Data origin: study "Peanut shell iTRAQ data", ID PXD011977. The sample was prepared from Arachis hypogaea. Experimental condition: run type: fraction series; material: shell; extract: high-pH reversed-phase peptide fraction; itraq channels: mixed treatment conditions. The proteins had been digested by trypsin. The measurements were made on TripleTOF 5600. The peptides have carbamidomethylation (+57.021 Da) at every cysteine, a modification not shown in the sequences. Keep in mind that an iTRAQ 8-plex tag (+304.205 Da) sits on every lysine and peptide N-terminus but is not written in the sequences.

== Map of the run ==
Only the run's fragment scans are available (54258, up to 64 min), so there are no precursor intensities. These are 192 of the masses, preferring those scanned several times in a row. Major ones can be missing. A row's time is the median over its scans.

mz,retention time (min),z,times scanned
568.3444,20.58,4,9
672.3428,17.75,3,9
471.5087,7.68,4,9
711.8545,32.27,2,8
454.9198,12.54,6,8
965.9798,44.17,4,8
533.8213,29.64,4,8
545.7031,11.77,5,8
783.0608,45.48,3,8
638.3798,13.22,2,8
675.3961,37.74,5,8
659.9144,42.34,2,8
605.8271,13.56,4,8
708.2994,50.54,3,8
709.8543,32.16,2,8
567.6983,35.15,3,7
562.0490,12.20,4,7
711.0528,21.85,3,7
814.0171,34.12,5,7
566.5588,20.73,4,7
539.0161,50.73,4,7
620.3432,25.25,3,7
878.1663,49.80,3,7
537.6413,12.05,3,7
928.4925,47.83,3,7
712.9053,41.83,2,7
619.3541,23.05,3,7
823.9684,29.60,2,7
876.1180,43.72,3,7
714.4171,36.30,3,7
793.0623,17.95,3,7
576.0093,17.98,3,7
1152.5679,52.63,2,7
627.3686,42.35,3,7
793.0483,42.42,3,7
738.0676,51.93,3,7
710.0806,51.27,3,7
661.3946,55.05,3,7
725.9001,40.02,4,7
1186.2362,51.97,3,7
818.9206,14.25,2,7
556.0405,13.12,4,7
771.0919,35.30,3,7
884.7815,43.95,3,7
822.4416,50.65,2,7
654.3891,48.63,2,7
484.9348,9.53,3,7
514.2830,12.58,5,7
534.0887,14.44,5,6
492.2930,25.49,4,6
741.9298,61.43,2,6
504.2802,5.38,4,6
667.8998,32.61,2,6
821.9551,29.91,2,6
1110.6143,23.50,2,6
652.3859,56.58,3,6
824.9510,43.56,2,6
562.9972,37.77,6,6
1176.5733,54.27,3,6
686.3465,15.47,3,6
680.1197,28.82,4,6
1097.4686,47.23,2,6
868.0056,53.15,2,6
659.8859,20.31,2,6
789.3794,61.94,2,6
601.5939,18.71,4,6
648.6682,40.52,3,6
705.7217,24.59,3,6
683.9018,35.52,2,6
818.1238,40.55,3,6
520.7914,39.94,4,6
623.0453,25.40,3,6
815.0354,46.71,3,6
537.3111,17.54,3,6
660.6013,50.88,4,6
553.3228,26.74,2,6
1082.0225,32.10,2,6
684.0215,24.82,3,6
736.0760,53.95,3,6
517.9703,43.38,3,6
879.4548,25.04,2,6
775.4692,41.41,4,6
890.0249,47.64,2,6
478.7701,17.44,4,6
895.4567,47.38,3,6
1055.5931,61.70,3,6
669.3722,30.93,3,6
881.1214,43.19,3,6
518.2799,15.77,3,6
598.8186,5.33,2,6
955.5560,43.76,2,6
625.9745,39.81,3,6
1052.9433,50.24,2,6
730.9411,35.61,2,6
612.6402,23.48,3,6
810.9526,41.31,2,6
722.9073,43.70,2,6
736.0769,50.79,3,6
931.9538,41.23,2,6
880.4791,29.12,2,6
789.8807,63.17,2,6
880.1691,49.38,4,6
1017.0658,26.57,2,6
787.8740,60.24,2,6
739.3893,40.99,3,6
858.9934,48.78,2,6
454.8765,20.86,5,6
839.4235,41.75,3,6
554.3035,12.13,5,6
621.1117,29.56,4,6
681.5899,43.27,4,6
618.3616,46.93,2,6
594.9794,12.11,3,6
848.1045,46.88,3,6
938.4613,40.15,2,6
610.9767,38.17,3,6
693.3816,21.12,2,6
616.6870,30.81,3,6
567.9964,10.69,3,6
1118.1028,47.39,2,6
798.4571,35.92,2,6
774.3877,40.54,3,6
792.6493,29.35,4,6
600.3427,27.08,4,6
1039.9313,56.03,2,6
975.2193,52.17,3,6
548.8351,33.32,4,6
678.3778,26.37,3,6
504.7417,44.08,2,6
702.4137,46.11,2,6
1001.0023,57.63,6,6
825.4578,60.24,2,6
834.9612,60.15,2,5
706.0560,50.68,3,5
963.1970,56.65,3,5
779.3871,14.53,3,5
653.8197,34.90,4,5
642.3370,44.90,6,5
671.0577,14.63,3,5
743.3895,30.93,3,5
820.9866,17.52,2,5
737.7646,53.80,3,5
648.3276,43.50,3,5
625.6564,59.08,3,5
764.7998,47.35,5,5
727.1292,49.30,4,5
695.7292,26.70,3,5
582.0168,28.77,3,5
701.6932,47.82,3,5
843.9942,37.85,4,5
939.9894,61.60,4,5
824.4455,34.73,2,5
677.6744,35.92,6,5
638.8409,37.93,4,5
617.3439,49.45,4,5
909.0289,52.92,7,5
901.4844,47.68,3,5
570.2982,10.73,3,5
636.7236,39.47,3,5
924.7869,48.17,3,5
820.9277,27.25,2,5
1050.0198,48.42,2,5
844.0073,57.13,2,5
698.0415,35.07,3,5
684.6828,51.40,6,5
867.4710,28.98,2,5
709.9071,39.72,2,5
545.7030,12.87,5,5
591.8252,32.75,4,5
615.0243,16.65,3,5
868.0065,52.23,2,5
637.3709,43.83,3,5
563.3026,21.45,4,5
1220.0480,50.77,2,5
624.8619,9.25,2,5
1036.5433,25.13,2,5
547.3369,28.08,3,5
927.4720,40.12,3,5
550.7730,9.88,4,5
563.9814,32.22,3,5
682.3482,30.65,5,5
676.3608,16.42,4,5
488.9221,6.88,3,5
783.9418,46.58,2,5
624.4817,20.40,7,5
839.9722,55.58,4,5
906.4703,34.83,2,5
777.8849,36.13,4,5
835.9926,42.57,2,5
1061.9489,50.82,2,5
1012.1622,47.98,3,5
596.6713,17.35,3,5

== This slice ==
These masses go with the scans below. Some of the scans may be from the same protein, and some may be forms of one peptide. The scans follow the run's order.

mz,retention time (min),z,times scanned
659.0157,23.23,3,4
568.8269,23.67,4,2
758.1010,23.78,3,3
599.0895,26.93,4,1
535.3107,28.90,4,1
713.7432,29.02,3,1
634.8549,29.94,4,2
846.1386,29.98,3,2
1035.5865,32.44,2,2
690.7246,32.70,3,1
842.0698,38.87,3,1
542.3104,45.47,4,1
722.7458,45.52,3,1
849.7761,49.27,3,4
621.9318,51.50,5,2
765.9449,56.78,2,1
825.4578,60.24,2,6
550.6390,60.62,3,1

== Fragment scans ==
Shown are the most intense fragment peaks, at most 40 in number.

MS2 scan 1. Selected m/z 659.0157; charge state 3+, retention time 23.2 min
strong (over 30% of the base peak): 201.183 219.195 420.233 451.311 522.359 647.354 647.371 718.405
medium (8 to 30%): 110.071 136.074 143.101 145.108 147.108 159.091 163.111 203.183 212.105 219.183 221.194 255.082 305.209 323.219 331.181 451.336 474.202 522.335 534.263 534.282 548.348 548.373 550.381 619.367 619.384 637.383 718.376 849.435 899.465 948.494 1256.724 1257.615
Peak assignments: 451.31: y1 +K, 522.36: y2 +A, 637.38: y3 +D, 899.47: y5 +N[Deamidated]F, 420.23: b1 +N[Deamidated], 534.28: b3 +GG, 647.37: b4 +I, 718.41: b5 +A, 619.37: y3-H2O, 212.11: int PGG, 474.20: int PGGFN[Deamidated]
Top hit: N[Deamidated]GGIAPGGFN[Deamidated]FDAK, 95%
Source protein: Xylose isomerase (Ahy_B03g064806, A0A445A0D9)

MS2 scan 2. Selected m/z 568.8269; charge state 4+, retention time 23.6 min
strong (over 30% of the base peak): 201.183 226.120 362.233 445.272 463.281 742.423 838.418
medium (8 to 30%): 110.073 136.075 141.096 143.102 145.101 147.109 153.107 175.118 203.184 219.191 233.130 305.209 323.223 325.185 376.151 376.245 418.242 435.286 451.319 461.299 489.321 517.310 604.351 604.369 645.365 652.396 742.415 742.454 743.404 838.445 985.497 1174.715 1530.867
Peak assignments: 175.12: y1 +R, 418.24: y4 +VGS, 517.31: y5 +V, 645.37: y6 +Q, 742.42: y7 +P, 1174.72: y8 +K, 362.23: b1 +G, 463.28: b2 +T, 838.42: b5 +PYD, 985.50: b6 +F, 1530.87: b8 +LK, 445.27: b2-H2O, 435.29: a2, 226.12: int PQ, 325.19: int PQV, 376.15: int PYD, 136.08: immonium Y, 305.21: intact tag
Top hit: GTPYDFLKPQVVGSR, 99%
Source protein: Aldose 1-epimerase (Ahy_B10g105459, A0A444X861)

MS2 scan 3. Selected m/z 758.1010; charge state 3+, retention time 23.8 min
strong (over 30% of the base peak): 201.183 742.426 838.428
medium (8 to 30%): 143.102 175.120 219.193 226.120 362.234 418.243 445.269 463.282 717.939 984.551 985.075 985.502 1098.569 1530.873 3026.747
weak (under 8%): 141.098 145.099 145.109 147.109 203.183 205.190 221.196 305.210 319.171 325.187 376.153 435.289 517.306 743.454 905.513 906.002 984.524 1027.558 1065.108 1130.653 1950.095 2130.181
Same neutral mass as scan 2, in a different charge state and at about the same time. Recurring here: that scan's b2, b5, b6, b8, y1, y4, y5 and y7.
Peak assignments: 175.12: y1 +R, 319.17: y3 +GS, 418.24: y4 +V, 517.31: y5 +V, 742.43: y7 +PQ, 717.94: y10^2+ +FLK, 905.51: y13^2+ +PYD, 362.23: b1 +G, 463.28: b2 +T, 838.43: b5 +PYD, 985.50: b6 +F, 1098.57: b7 +L, 1530.87: b8 +K, 445.27: b2-H2O, 435.29: a2, 226.12: int PQ, 325.19: int PQV, 376.15: int PYD
Top hit: GTPYDFLKPQVVGSR, 99%
Source protein: Aldose 1-epimerase (Ahy_B10g105459, A0A444X861)

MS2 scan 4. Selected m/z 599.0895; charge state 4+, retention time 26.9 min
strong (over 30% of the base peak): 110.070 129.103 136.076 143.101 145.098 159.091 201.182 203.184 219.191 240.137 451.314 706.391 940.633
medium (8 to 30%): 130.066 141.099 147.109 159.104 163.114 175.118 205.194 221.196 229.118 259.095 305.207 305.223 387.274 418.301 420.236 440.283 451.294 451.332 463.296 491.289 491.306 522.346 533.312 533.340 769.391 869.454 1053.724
Peak assignments: 451.31: y1 +K, 940.63: y3 +GK, 1053.72: y4 +L, 491.29: b1 +W, 769.39: b3 +YN[Deamidated], 463.30: a1, 136.08: immonium Y, 159.09: immonium W
Top hit: WYN[Deamidated]AEEEILGKK, 50%
Source protein: Xylose isomerase (Ahy_B03g064806, A0A445A0D9), if the peptide is right

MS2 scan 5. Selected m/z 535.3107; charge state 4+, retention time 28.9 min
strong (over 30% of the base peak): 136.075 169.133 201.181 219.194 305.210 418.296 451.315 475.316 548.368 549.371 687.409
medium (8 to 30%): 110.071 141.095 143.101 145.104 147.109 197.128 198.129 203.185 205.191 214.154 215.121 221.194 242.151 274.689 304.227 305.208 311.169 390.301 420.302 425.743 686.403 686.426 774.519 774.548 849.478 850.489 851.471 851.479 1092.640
Peak assignments: 451.32: y1 +K, 774.55: y4 +PLL, 418.30: b1 +I, 475.32: b2 +G, 390.30: a1, 110.07: immonium H, 305.21: intact tag
Top hit: IGFFNNETHPLLK, 90%
Source protein: Uncharacterized protein (Ahy_A01g001768, A0A445EPD7)

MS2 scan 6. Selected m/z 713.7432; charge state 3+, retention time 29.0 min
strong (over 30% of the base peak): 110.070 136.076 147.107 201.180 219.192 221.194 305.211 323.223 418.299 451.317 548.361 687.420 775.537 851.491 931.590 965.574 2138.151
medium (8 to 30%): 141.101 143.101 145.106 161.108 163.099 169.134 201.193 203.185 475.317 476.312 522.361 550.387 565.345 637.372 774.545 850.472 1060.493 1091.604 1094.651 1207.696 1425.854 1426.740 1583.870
Peak assignments: 451.32: y1 +K, 774.55: y4 +PLL, 418.30: b1 +I, 475.32: b2 +G, 110.07: immonium H, 305.21: intact tag
Top hit: IGFFNNETHPLLK at M+1, 35% / IGFFN[Deamidated]NETHPLLK, 10% / IGFFNN[Deamidated]ETHPLLK, 10%
The 1 Da shift has two readings: isotope or deamidation.
Source protein: Uncharacterized protein (Ahy_A01g001768, A0A445EPD7), if the peptide is right

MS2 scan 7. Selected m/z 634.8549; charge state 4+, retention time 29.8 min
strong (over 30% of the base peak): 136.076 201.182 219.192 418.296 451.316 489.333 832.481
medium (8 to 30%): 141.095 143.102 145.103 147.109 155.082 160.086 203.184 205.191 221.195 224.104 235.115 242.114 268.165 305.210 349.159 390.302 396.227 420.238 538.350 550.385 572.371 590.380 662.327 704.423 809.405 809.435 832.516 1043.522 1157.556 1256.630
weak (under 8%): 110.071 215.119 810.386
Peak assignments: 451.32: y1 +K, 550.39: y2 +V, 418.30: b1 +I, 489.33: b2 +A, 590.38: b3 +T, 704.42: b4 +N, 832.48: b5 +Q, 572.37: b3-H2O, 390.30: a1, 155.08: int PG, 268.17: int PGL, 136.08: immonium Y, 305.21: intact tag
Top hit: IATNQPGLQFYTANYVK, 90%
Source protein: Aldose 1-epimerase (Ahy_B10g105459, A0A444X861)

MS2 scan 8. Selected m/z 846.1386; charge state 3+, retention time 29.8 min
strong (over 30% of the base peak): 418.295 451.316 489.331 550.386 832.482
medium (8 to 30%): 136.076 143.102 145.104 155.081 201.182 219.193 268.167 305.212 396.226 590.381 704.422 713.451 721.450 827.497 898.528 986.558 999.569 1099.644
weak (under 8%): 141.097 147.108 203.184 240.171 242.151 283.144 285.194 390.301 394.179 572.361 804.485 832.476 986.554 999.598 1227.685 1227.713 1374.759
The same neutral mass as scan 7, at another charge and at about the same time. Recurring here: scan 7's b1, b2, b3, b4, b5, y1 and y2.
Peak assignments: 451.32: y1 +K, 550.39: y2 +V, 713.45: y3 +Y, 827.50: y4 +N, 898.53: y5 +A, 999.57: y6 +T, 418.30: b1 +I, 489.33: b2 +A, 590.38: b3 +T, 704.42: b4 +N, 832.48: b5 +Q, 986.56: b7 +PG, 1099.64: b8 +L, 1227.71: b9 +Q, 1374.76: b10 +F, 572.36: b3-H2O, 390.30: a1, 804.49: a5, 155.08: int PG, 242.15: int LQ, 268.17: int PGL, 396.23: int QPGL, 136.08: immonium Y, 305.21: intact tag
Top hit: IATNQPGLQFYTANYVK, 99%
Source protein: Aldose 1-epimerase (Ahy_B10g105459, A0A444X861)

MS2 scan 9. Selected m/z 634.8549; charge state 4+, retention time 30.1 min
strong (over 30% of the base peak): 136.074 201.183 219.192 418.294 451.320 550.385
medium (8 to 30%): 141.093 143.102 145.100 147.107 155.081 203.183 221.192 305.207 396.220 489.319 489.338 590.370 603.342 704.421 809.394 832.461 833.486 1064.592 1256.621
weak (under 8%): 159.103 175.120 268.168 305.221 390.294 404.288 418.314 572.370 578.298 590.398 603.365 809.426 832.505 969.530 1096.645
Same precursor as scan 7 and at about the same time. The peaks in common include scan 7's b1, b2, b3, b4, y1 and y2.
Peak assignments: 451.32: y1 +K, 550.39: y2 +V, 418.29: b1 +I, 489.34: b2 +A, 590.37: b3 +T, 704.42: b4 +N, 572.37: b3-H2O, 969.53: b7-NH3, 390.29: a1, 155.08: int PG, 396.22: int QPGL, 136.07: immonium Y
Top hit: IATNQPGLQFYTANYVK, 90%
Source protein: Aldose 1-epimerase (Ahy_B10g105459, A0A444X861)

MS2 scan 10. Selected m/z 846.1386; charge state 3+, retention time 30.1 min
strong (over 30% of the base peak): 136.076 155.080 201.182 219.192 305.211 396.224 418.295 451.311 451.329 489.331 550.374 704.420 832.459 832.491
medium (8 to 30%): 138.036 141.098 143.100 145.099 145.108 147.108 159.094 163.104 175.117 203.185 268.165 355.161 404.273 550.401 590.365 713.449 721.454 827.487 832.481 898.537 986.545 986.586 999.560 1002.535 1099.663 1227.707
The same precursor as scan 8 and at about the same time. Recurring here: scan 8's b7, b8, b9, y1, y3, y4, y5 and y6.
Peak assignments: 451.31: y1 +K, 713.45: y3 +YV, 827.49: y4 +N, 898.54: y5 +A, 999.56: y6 +T, 418.30: b1 +I, 489.33: b2 +A, 704.42: b4 +TN, 832.48: b5 +Q, 986.55: b7 +PG, 1099.66: b8 +L, 1227.71: b9 +Q, 268.17: int PGL, 396.22: int QPGL, 136.08: immonium Y, 305.21: intact tag
Top hit: IATNQPGLQFYTANYVK, 99%
Source protein: Aldose 1-epimerase (Ahy_B10g105459, A0A444X861)

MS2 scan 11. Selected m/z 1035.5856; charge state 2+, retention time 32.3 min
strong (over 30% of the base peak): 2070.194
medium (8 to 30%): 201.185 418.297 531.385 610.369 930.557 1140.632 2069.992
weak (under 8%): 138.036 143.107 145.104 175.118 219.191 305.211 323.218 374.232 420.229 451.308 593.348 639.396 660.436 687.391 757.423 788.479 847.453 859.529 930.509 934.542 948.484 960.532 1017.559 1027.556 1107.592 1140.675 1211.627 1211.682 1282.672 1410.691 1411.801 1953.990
Peak assignments: 175.12: y1 +R, 610.37: y5, 757.42: y6 +F, 1140.63: y10, 1282.67: y12 +AA, 418.30: b1 +L, 531.39: b2 +L, 660.44: b3 +E, 788.48: b4 +Q, 859.53: b5 +A, 930.56: b6 +A, 593.35: y5-NH3, 305.21: intact tag
Top hit: LLEQAAPSAQFPPLQR, 99%
Source protein: Nuclear pore protein (Ahy_A08g040229, A0A445BYJ1)

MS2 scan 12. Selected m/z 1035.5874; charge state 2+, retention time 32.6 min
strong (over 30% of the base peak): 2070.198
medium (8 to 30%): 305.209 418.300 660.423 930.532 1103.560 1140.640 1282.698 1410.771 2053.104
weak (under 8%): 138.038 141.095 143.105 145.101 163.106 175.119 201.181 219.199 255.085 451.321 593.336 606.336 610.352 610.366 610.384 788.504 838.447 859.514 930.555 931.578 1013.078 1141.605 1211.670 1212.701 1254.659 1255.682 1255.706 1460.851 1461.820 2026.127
Same precursor as scan 11 and at about the same time. The peaks in common include scan 11's b1, b3, b5, b6, y1, y5 and y12.
Peak assignments: 175.12: y1 +R, 610.37: y5, 1211.67: y11, 606.34: y11^2+, 1282.70: y12 +A, 1410.77: y13 +Q, 418.30: b1 +L, 660.42: b3 +LE, 859.51: b5 +QA, 930.56: b6 +A, 593.34: y5-NH3
Top hit: LLEQAAPSAQFPPLQR, 90%
Source protein: Nuclear pore protein (Ahy_A08g040229, A0A445BYJ1)

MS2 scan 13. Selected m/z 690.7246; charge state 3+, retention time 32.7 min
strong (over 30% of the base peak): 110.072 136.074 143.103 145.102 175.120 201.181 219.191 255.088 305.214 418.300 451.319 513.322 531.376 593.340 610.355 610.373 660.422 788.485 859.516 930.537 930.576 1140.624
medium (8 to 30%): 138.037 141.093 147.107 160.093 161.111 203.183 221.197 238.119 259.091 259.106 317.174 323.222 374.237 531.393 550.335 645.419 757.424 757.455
The same neutral mass as scan 11, in a different charge state and at about the same time. The peaks in common include that scan's b2, b3, b4, b5, y1, y5, y6 and y10.
Peak assignments: 175.12: y1 +R, 513.32: y4 +PLQ, 610.37: y5 +P, 757.42: y6 +F, 1140.62: y10, 418.30: b1 +L, 531.38: b2 +L, 660.42: b3 +E, 788.49: b4 +Q, 859.52: b5 +A, 593.34: y5-NH3, 305.21: intact tag
Top hit: LLEQAAPSAQFPPLQR, 99%
Source protein: Nuclear pore protein (Ahy_A08g040229, A0A445BYJ1)

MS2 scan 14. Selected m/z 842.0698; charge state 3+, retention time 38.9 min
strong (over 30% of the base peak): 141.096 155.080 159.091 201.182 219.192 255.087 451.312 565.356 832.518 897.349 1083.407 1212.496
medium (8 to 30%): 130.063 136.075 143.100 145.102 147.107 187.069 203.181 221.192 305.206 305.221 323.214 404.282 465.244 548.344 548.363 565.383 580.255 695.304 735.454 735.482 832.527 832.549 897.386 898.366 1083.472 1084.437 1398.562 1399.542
Peak assignments: 451.31: y1 +K, 565.36: y2 +N, 735.45: y4 +GI, 832.52: y5 +P, 465.24: b1 +C, 695.30: b3 +DD, 897.35: b5 +SD, 1212.50: b7 +WE, 1398.56: b9 +GE, 548.34: y2-NH3, 155.08: int PG, 159.09: immonium W
Top hit: CDDSDWEGEFFPGINK, 99%
Source protein: Xylose isomerase (Ahy_B03g064806, A0A445A0D9)

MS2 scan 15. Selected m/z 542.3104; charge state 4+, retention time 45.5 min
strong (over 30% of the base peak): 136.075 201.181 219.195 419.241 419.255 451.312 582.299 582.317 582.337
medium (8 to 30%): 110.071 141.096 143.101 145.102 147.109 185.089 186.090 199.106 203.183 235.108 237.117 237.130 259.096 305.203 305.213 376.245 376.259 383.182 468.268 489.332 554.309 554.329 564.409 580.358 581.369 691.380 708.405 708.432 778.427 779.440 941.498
Peak assignments: 451.31: y1 +K, 580.36: y2 +E, 419.26: b1 +N, 582.32: b2 +Y, 778.43: b4-H2O, 941.50: b5-H2O, 554.33: a2, 136.08: immonium Y, 305.21: intact tag
Top hit: NYITYATTLLQEK, 90%
Source protein: DNA/RNA-binding protein Alba-like domain-containing protein (Ahy_B10g104298, A0A444X559)

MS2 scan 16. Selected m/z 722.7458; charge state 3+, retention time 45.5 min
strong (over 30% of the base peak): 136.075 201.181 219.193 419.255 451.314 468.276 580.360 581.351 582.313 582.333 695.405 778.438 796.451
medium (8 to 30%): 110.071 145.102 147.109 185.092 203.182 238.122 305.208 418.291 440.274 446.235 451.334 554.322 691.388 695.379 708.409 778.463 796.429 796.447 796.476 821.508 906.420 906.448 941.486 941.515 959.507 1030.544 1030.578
The same neutral mass as scan 15, at another charge and at about the same time. The peaks in common include that scan's b1, b2, y1 and y2.
Peak assignments: 451.31: y1 +K, 580.36: y2 +E, 708.41: y3 +Q, 821.51: y4 +L, 419.26: b1 +N, 582.31: b2 +Y, 695.41: b3 +I, 796.45: b4 +T, 959.51: b5 +Y, 1030.54: b6 +A, 691.39: y3-NH3, 778.44: b4-H2O, 941.52: b5-H2O, 554.32: a2, 136.08: immonium Y, 305.21: intact tag
Top hit: NYITYATTLLQEK, 99%
Source protein: DNA/RNA-binding protein Alba-like domain-containing protein (Ahy_B10g104298, A0A444X559)

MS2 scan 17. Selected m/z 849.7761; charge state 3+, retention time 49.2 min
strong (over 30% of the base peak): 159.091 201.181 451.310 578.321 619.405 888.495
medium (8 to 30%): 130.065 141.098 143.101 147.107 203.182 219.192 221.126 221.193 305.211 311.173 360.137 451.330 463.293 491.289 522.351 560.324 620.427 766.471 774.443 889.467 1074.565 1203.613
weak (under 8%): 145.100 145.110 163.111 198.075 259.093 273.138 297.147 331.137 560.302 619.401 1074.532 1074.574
Peak assignments: 451.31: y1 +K, 522.35: y2 +A, 619.41: y3 +P, 766.47: y4 +F, 491.29: b1 +W, 578.32: b2 +S, 774.44: b4 +PV, 888.50: b5 +N, 1074.57: b6 +W, 1203.61: b7 +E, 560.30: b2-H2O, 463.29: a1, 259.09: int EE, 360.14: int EET, 159.09: immonium W, 305.21: intact tag
Top hit: WSPVNWEETFNSFPAK, 99%
Source protein: Beta-hexosaminidase (Ahy_B09g099560, A0A444XU92)

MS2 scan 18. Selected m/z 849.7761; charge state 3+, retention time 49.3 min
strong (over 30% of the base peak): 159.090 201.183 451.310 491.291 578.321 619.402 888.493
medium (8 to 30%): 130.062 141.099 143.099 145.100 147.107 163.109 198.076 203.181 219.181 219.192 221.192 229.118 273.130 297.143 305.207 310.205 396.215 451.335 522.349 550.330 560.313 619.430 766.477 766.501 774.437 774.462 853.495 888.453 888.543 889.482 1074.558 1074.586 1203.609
Same precursor as scan 17 and at about the same time. Shared peaks include that scan's b4, b5, b6, b7, y1, y2, y3 and y4.
Peak assignments: 451.31: y1 +K, 522.35: y2 +A, 619.40: y3 +P, 310.21: y3^2+, 766.48: y4 +F, 853.50: y5 +S, 491.29: b1 +W, 578.32: b2 +S, 774.44: b4 +PV, 888.49: b5 +N, 1074.56: b6 +W, 1203.61: b7 +E, 560.31: b2-H2O, 550.33: a2, 159.09: immonium W, 305.21: intact tag
Top hit: WSPVNWEETFNSFPAK, 99%
Source protein: Beta-hexosaminidase (Ahy_B09g099560, A0A444XU92)

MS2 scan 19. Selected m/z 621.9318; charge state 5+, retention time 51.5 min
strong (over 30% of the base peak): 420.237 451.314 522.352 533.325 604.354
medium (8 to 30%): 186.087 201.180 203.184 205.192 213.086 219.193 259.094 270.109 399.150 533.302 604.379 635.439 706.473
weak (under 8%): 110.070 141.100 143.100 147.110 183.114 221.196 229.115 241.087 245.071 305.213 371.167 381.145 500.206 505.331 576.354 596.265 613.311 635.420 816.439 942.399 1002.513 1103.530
Peak assignments: 451.31: y1 +K, 522.35: y2 +A, 635.44: y3 +L, 706.47: y4 +A, 420.24: b1 +D, 533.33: b2 +I, 604.35: b3 +A, 816.44: b5 +PD, 1002.51: b7 +GE, 1103.53: b8 +T, 505.33: a2, 576.35: a3, 186.09: int AN, 213.09: int PD, 229.12: int LD, 270.11: int PDG, 371.17: int ANAN, 399.15: int PDGE, 305.21: intact tag
Top hit: DIAPDGETLEEANANLDEVVALAK, 90%
Source protein: Xylose isomerase (Ahy_B03g064806, A0A445A0D9)

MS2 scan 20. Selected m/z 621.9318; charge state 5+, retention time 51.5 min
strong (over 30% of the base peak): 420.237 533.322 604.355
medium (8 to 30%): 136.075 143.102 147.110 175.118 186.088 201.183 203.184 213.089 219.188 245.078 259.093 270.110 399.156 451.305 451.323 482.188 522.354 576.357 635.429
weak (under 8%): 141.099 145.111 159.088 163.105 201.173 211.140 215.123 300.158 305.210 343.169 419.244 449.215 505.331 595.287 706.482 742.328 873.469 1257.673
Same precursor as scan 19 and at about the same time. The peaks in common include scan 19's b1, b2, b3, y1, y2, y3 and y4.
Peak assignments: 451.32: y1 +K, 522.35: y2 +A, 635.43: y3 +L, 706.48: y4 +A, 420.24: b1 +D, 533.32: b2 +I, 604.36: b3 +A, 873.47: b6 +PDG, 505.33: a2, 576.36: a3, 186.09: int AN, 245.08: int DE, 259.09: int EE, 270.11: int PDG, 305.21: intact tag
Top hit: DIAPDGETLEEANANLDEVVALAK, 90%
Source protein: Xylose isomerase (Ahy_B03g064806, A0A445A0D9)

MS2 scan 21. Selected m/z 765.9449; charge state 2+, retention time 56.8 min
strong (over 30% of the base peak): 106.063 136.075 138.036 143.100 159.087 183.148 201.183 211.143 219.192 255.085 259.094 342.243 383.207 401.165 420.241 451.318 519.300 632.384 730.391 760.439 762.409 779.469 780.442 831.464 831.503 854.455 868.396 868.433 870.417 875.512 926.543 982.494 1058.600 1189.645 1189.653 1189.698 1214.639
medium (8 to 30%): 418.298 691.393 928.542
Peak assignments: 342.24: y3 +PIL, 420.24: b1 +D, 519.30: b2 +V, 632.38: b3 +L, 760.44: b4 +Q, 831.50: b5 +A, 1058.60: b7 +LN, 1189.65: b8 +M, 926.54: b6-H2O
Top hit: DVLQALNMPIL, 99%
Source protein: ATP synthase mitochondrial F1 complex assembly factor (Ahy_B10g105646, A0A444X8W5)

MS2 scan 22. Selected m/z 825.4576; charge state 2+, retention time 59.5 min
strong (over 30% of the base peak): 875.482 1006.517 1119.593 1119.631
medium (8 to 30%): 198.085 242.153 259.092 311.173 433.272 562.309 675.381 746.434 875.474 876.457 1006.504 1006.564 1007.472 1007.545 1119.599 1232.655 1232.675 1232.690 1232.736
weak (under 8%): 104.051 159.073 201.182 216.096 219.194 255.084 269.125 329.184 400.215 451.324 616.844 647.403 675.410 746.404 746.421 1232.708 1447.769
Peak assignments: 433.27: b1 +Q, 562.31: b2 +E, 675.41: b3 +L, 746.43: b4 +A, 875.47: b5 +E, 1006.52: b6 +M, 1119.60: b7 +I, 1232.69: b8 +L, 1447.77: b10 +QS, 400.22: y4-H2O, 647.40: a3, 311.17: int LQS-H2O, 329.18: int LQS, 104.05: immonium M
Top hit: QELAEMILQSAL, 99%
Source protein: Xylose isomerase (Ahy_B03g064806, A0A445A0D9)

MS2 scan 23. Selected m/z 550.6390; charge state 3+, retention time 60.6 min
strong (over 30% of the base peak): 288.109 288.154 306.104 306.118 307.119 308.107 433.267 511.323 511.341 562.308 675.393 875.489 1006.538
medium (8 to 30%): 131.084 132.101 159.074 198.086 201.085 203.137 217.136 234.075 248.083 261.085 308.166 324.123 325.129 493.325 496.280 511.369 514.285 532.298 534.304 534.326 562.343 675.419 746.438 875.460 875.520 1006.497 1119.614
The same neutral mass as scan 22, at another charge. The peaks in common include that scan's b1, b2, b4, b5, b6 and b7.
Peak assignments: 132.10: y1 +L, 203.14: y2 +A, 433.27: b1 +Q, 562.31: b2 +E, 675.39: b3 +L, 746.44: b4 +A, 875.49: b5 +E, 1006.54: b6 +M, 1119.61: b7 +I, 514.29: y5-NH3, 534.33: a2
Top hit: QELAEMILQSAL, 99%
Source protein: Xylose isomerase (Ahy_B03g064806, A0A445A0D9)

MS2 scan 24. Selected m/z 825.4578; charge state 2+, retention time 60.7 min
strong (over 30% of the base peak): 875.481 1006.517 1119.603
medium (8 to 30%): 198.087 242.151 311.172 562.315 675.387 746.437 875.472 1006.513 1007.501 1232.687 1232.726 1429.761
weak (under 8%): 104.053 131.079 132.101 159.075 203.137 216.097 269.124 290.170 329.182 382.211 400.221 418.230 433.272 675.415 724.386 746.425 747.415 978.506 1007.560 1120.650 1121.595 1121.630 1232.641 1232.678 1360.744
Same precursor as scan 22. Recurring here: scan 22's b1, b2, b4, b5, b6, b7 and b8.
Peak assignments: 132.10: y1 +L, 203.14: y2 +A, 290.17: y3 +S, 418.23: y4 +Q, 433.27: b1 +Q, 562.32: b2 +E, 746.44: b4 +LA, 875.48: b5 +E, 1006.52: b6 +M, 1119.60: b7 +I, 1232.69: b8 +L, 1360.74: b9 +Q, 400.22: y4-H2O, 1429.76: b10-H2O, 159.08: int SA, 198.09: int QS-H2O, 216.10: int QS, 242.15: int LQ, 311.17: int LQS-H2O, 329.18: int LQS, 104.05: immonium M
Top hit: QELAEMILQSAL, 99%
Source protein: Xylose isomerase (Ahy_B03g064806, A0A445A0D9)

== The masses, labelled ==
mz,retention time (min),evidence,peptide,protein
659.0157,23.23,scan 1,N[Deamidated]GGIAPGGFN[Deamidated]FDAK,Xylose isomerase (A0A445A0D9)
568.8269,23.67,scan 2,GTPYDFLKPQVVGSR,Aldose 1-epimerase (A0A444X861)
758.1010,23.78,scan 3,GTPYDFLKPQVVGSR,Aldose 1-epimerase (A0A444X861)
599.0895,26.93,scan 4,WYN[Deamidated]AEEEILGKK (uncertain),"Xylose isomerase (A0A445A0D9), if the peptide is right"
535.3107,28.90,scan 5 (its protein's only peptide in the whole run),IGFFNNETHPLLK,Uncharacterized protein (A0A445EPD7) (rests on one peptide)
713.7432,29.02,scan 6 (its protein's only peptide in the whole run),IGFFNNETHPLLK at M+1 (only a guess),"Uncharacterized protein (A0A445EPD7), if the peptide is right (rests on one peptide)"
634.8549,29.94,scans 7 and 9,IATNQPGLQFYTANYVK,Aldose 1-epimerase (A0A444X861)
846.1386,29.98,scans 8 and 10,IATNQPGLQFYTANYVK,Aldose 1-epimerase (A0A444X861)
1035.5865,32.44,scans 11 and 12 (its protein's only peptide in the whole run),LLEQAAPSAQFPPLQR,Nuclear pore protein (A0A445BYJ1) (rests on one peptide)
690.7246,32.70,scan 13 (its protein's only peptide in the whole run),LLEQAAPSAQFPPLQR,Nuclear pore protein (A0A445BYJ1) (rests on one peptide)
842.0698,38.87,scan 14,CDDSDWEGEFFPGINK,Xylose isomerase (A0A445A0D9)
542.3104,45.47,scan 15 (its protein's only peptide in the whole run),NYITYATTLLQEK,DNA/RNA-binding protein Alba-like domain-containing protein (A0A444X559) (rests on one peptide)
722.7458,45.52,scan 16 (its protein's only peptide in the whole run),NYITYATTLLQEK,DNA/RNA-binding protein Alba-like domain-containing protein (A0A444X559) (rests on one peptide)
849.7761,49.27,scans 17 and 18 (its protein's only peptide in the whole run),WSPVNWEETFNSFPAK,Beta-hexosaminidase (A0A444XU92) (rests on one peptide)
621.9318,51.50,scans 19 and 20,DIAPDGETLEEANANLDEVVALAK,Xylose isomerase (A0A445A0D9)
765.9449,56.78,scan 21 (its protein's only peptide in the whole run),DVLQALNMPIL,ATP synthase mitochondrial F1 complex assembly factor (A0A444X8W5) (rests on one peptide)
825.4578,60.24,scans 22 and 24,QELAEMILQSAL,Xylose isomerase (A0A445A0D9)
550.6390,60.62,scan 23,QELAEMILQSAL,Xylose isomerase (A0A445A0D9)

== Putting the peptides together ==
- Scans 1, 14, 19, 20, 22, 23 and 24: 4 peptides of Xylose isomerase (Ahy_B03g064806, A0A445A0D9). These scans cover residues 35-50, 144-167, 393-406 and 490-501 of its 501 residues. Scan 4 may belong here too.
- Scans 2, 3, 7, 8, 9 and 10: 2 peptides of Aldose 1-epimerase (Ahy_B10g105459, A0A444X861). These scans cover residues 238-252 and 295-311 of its 797 residues.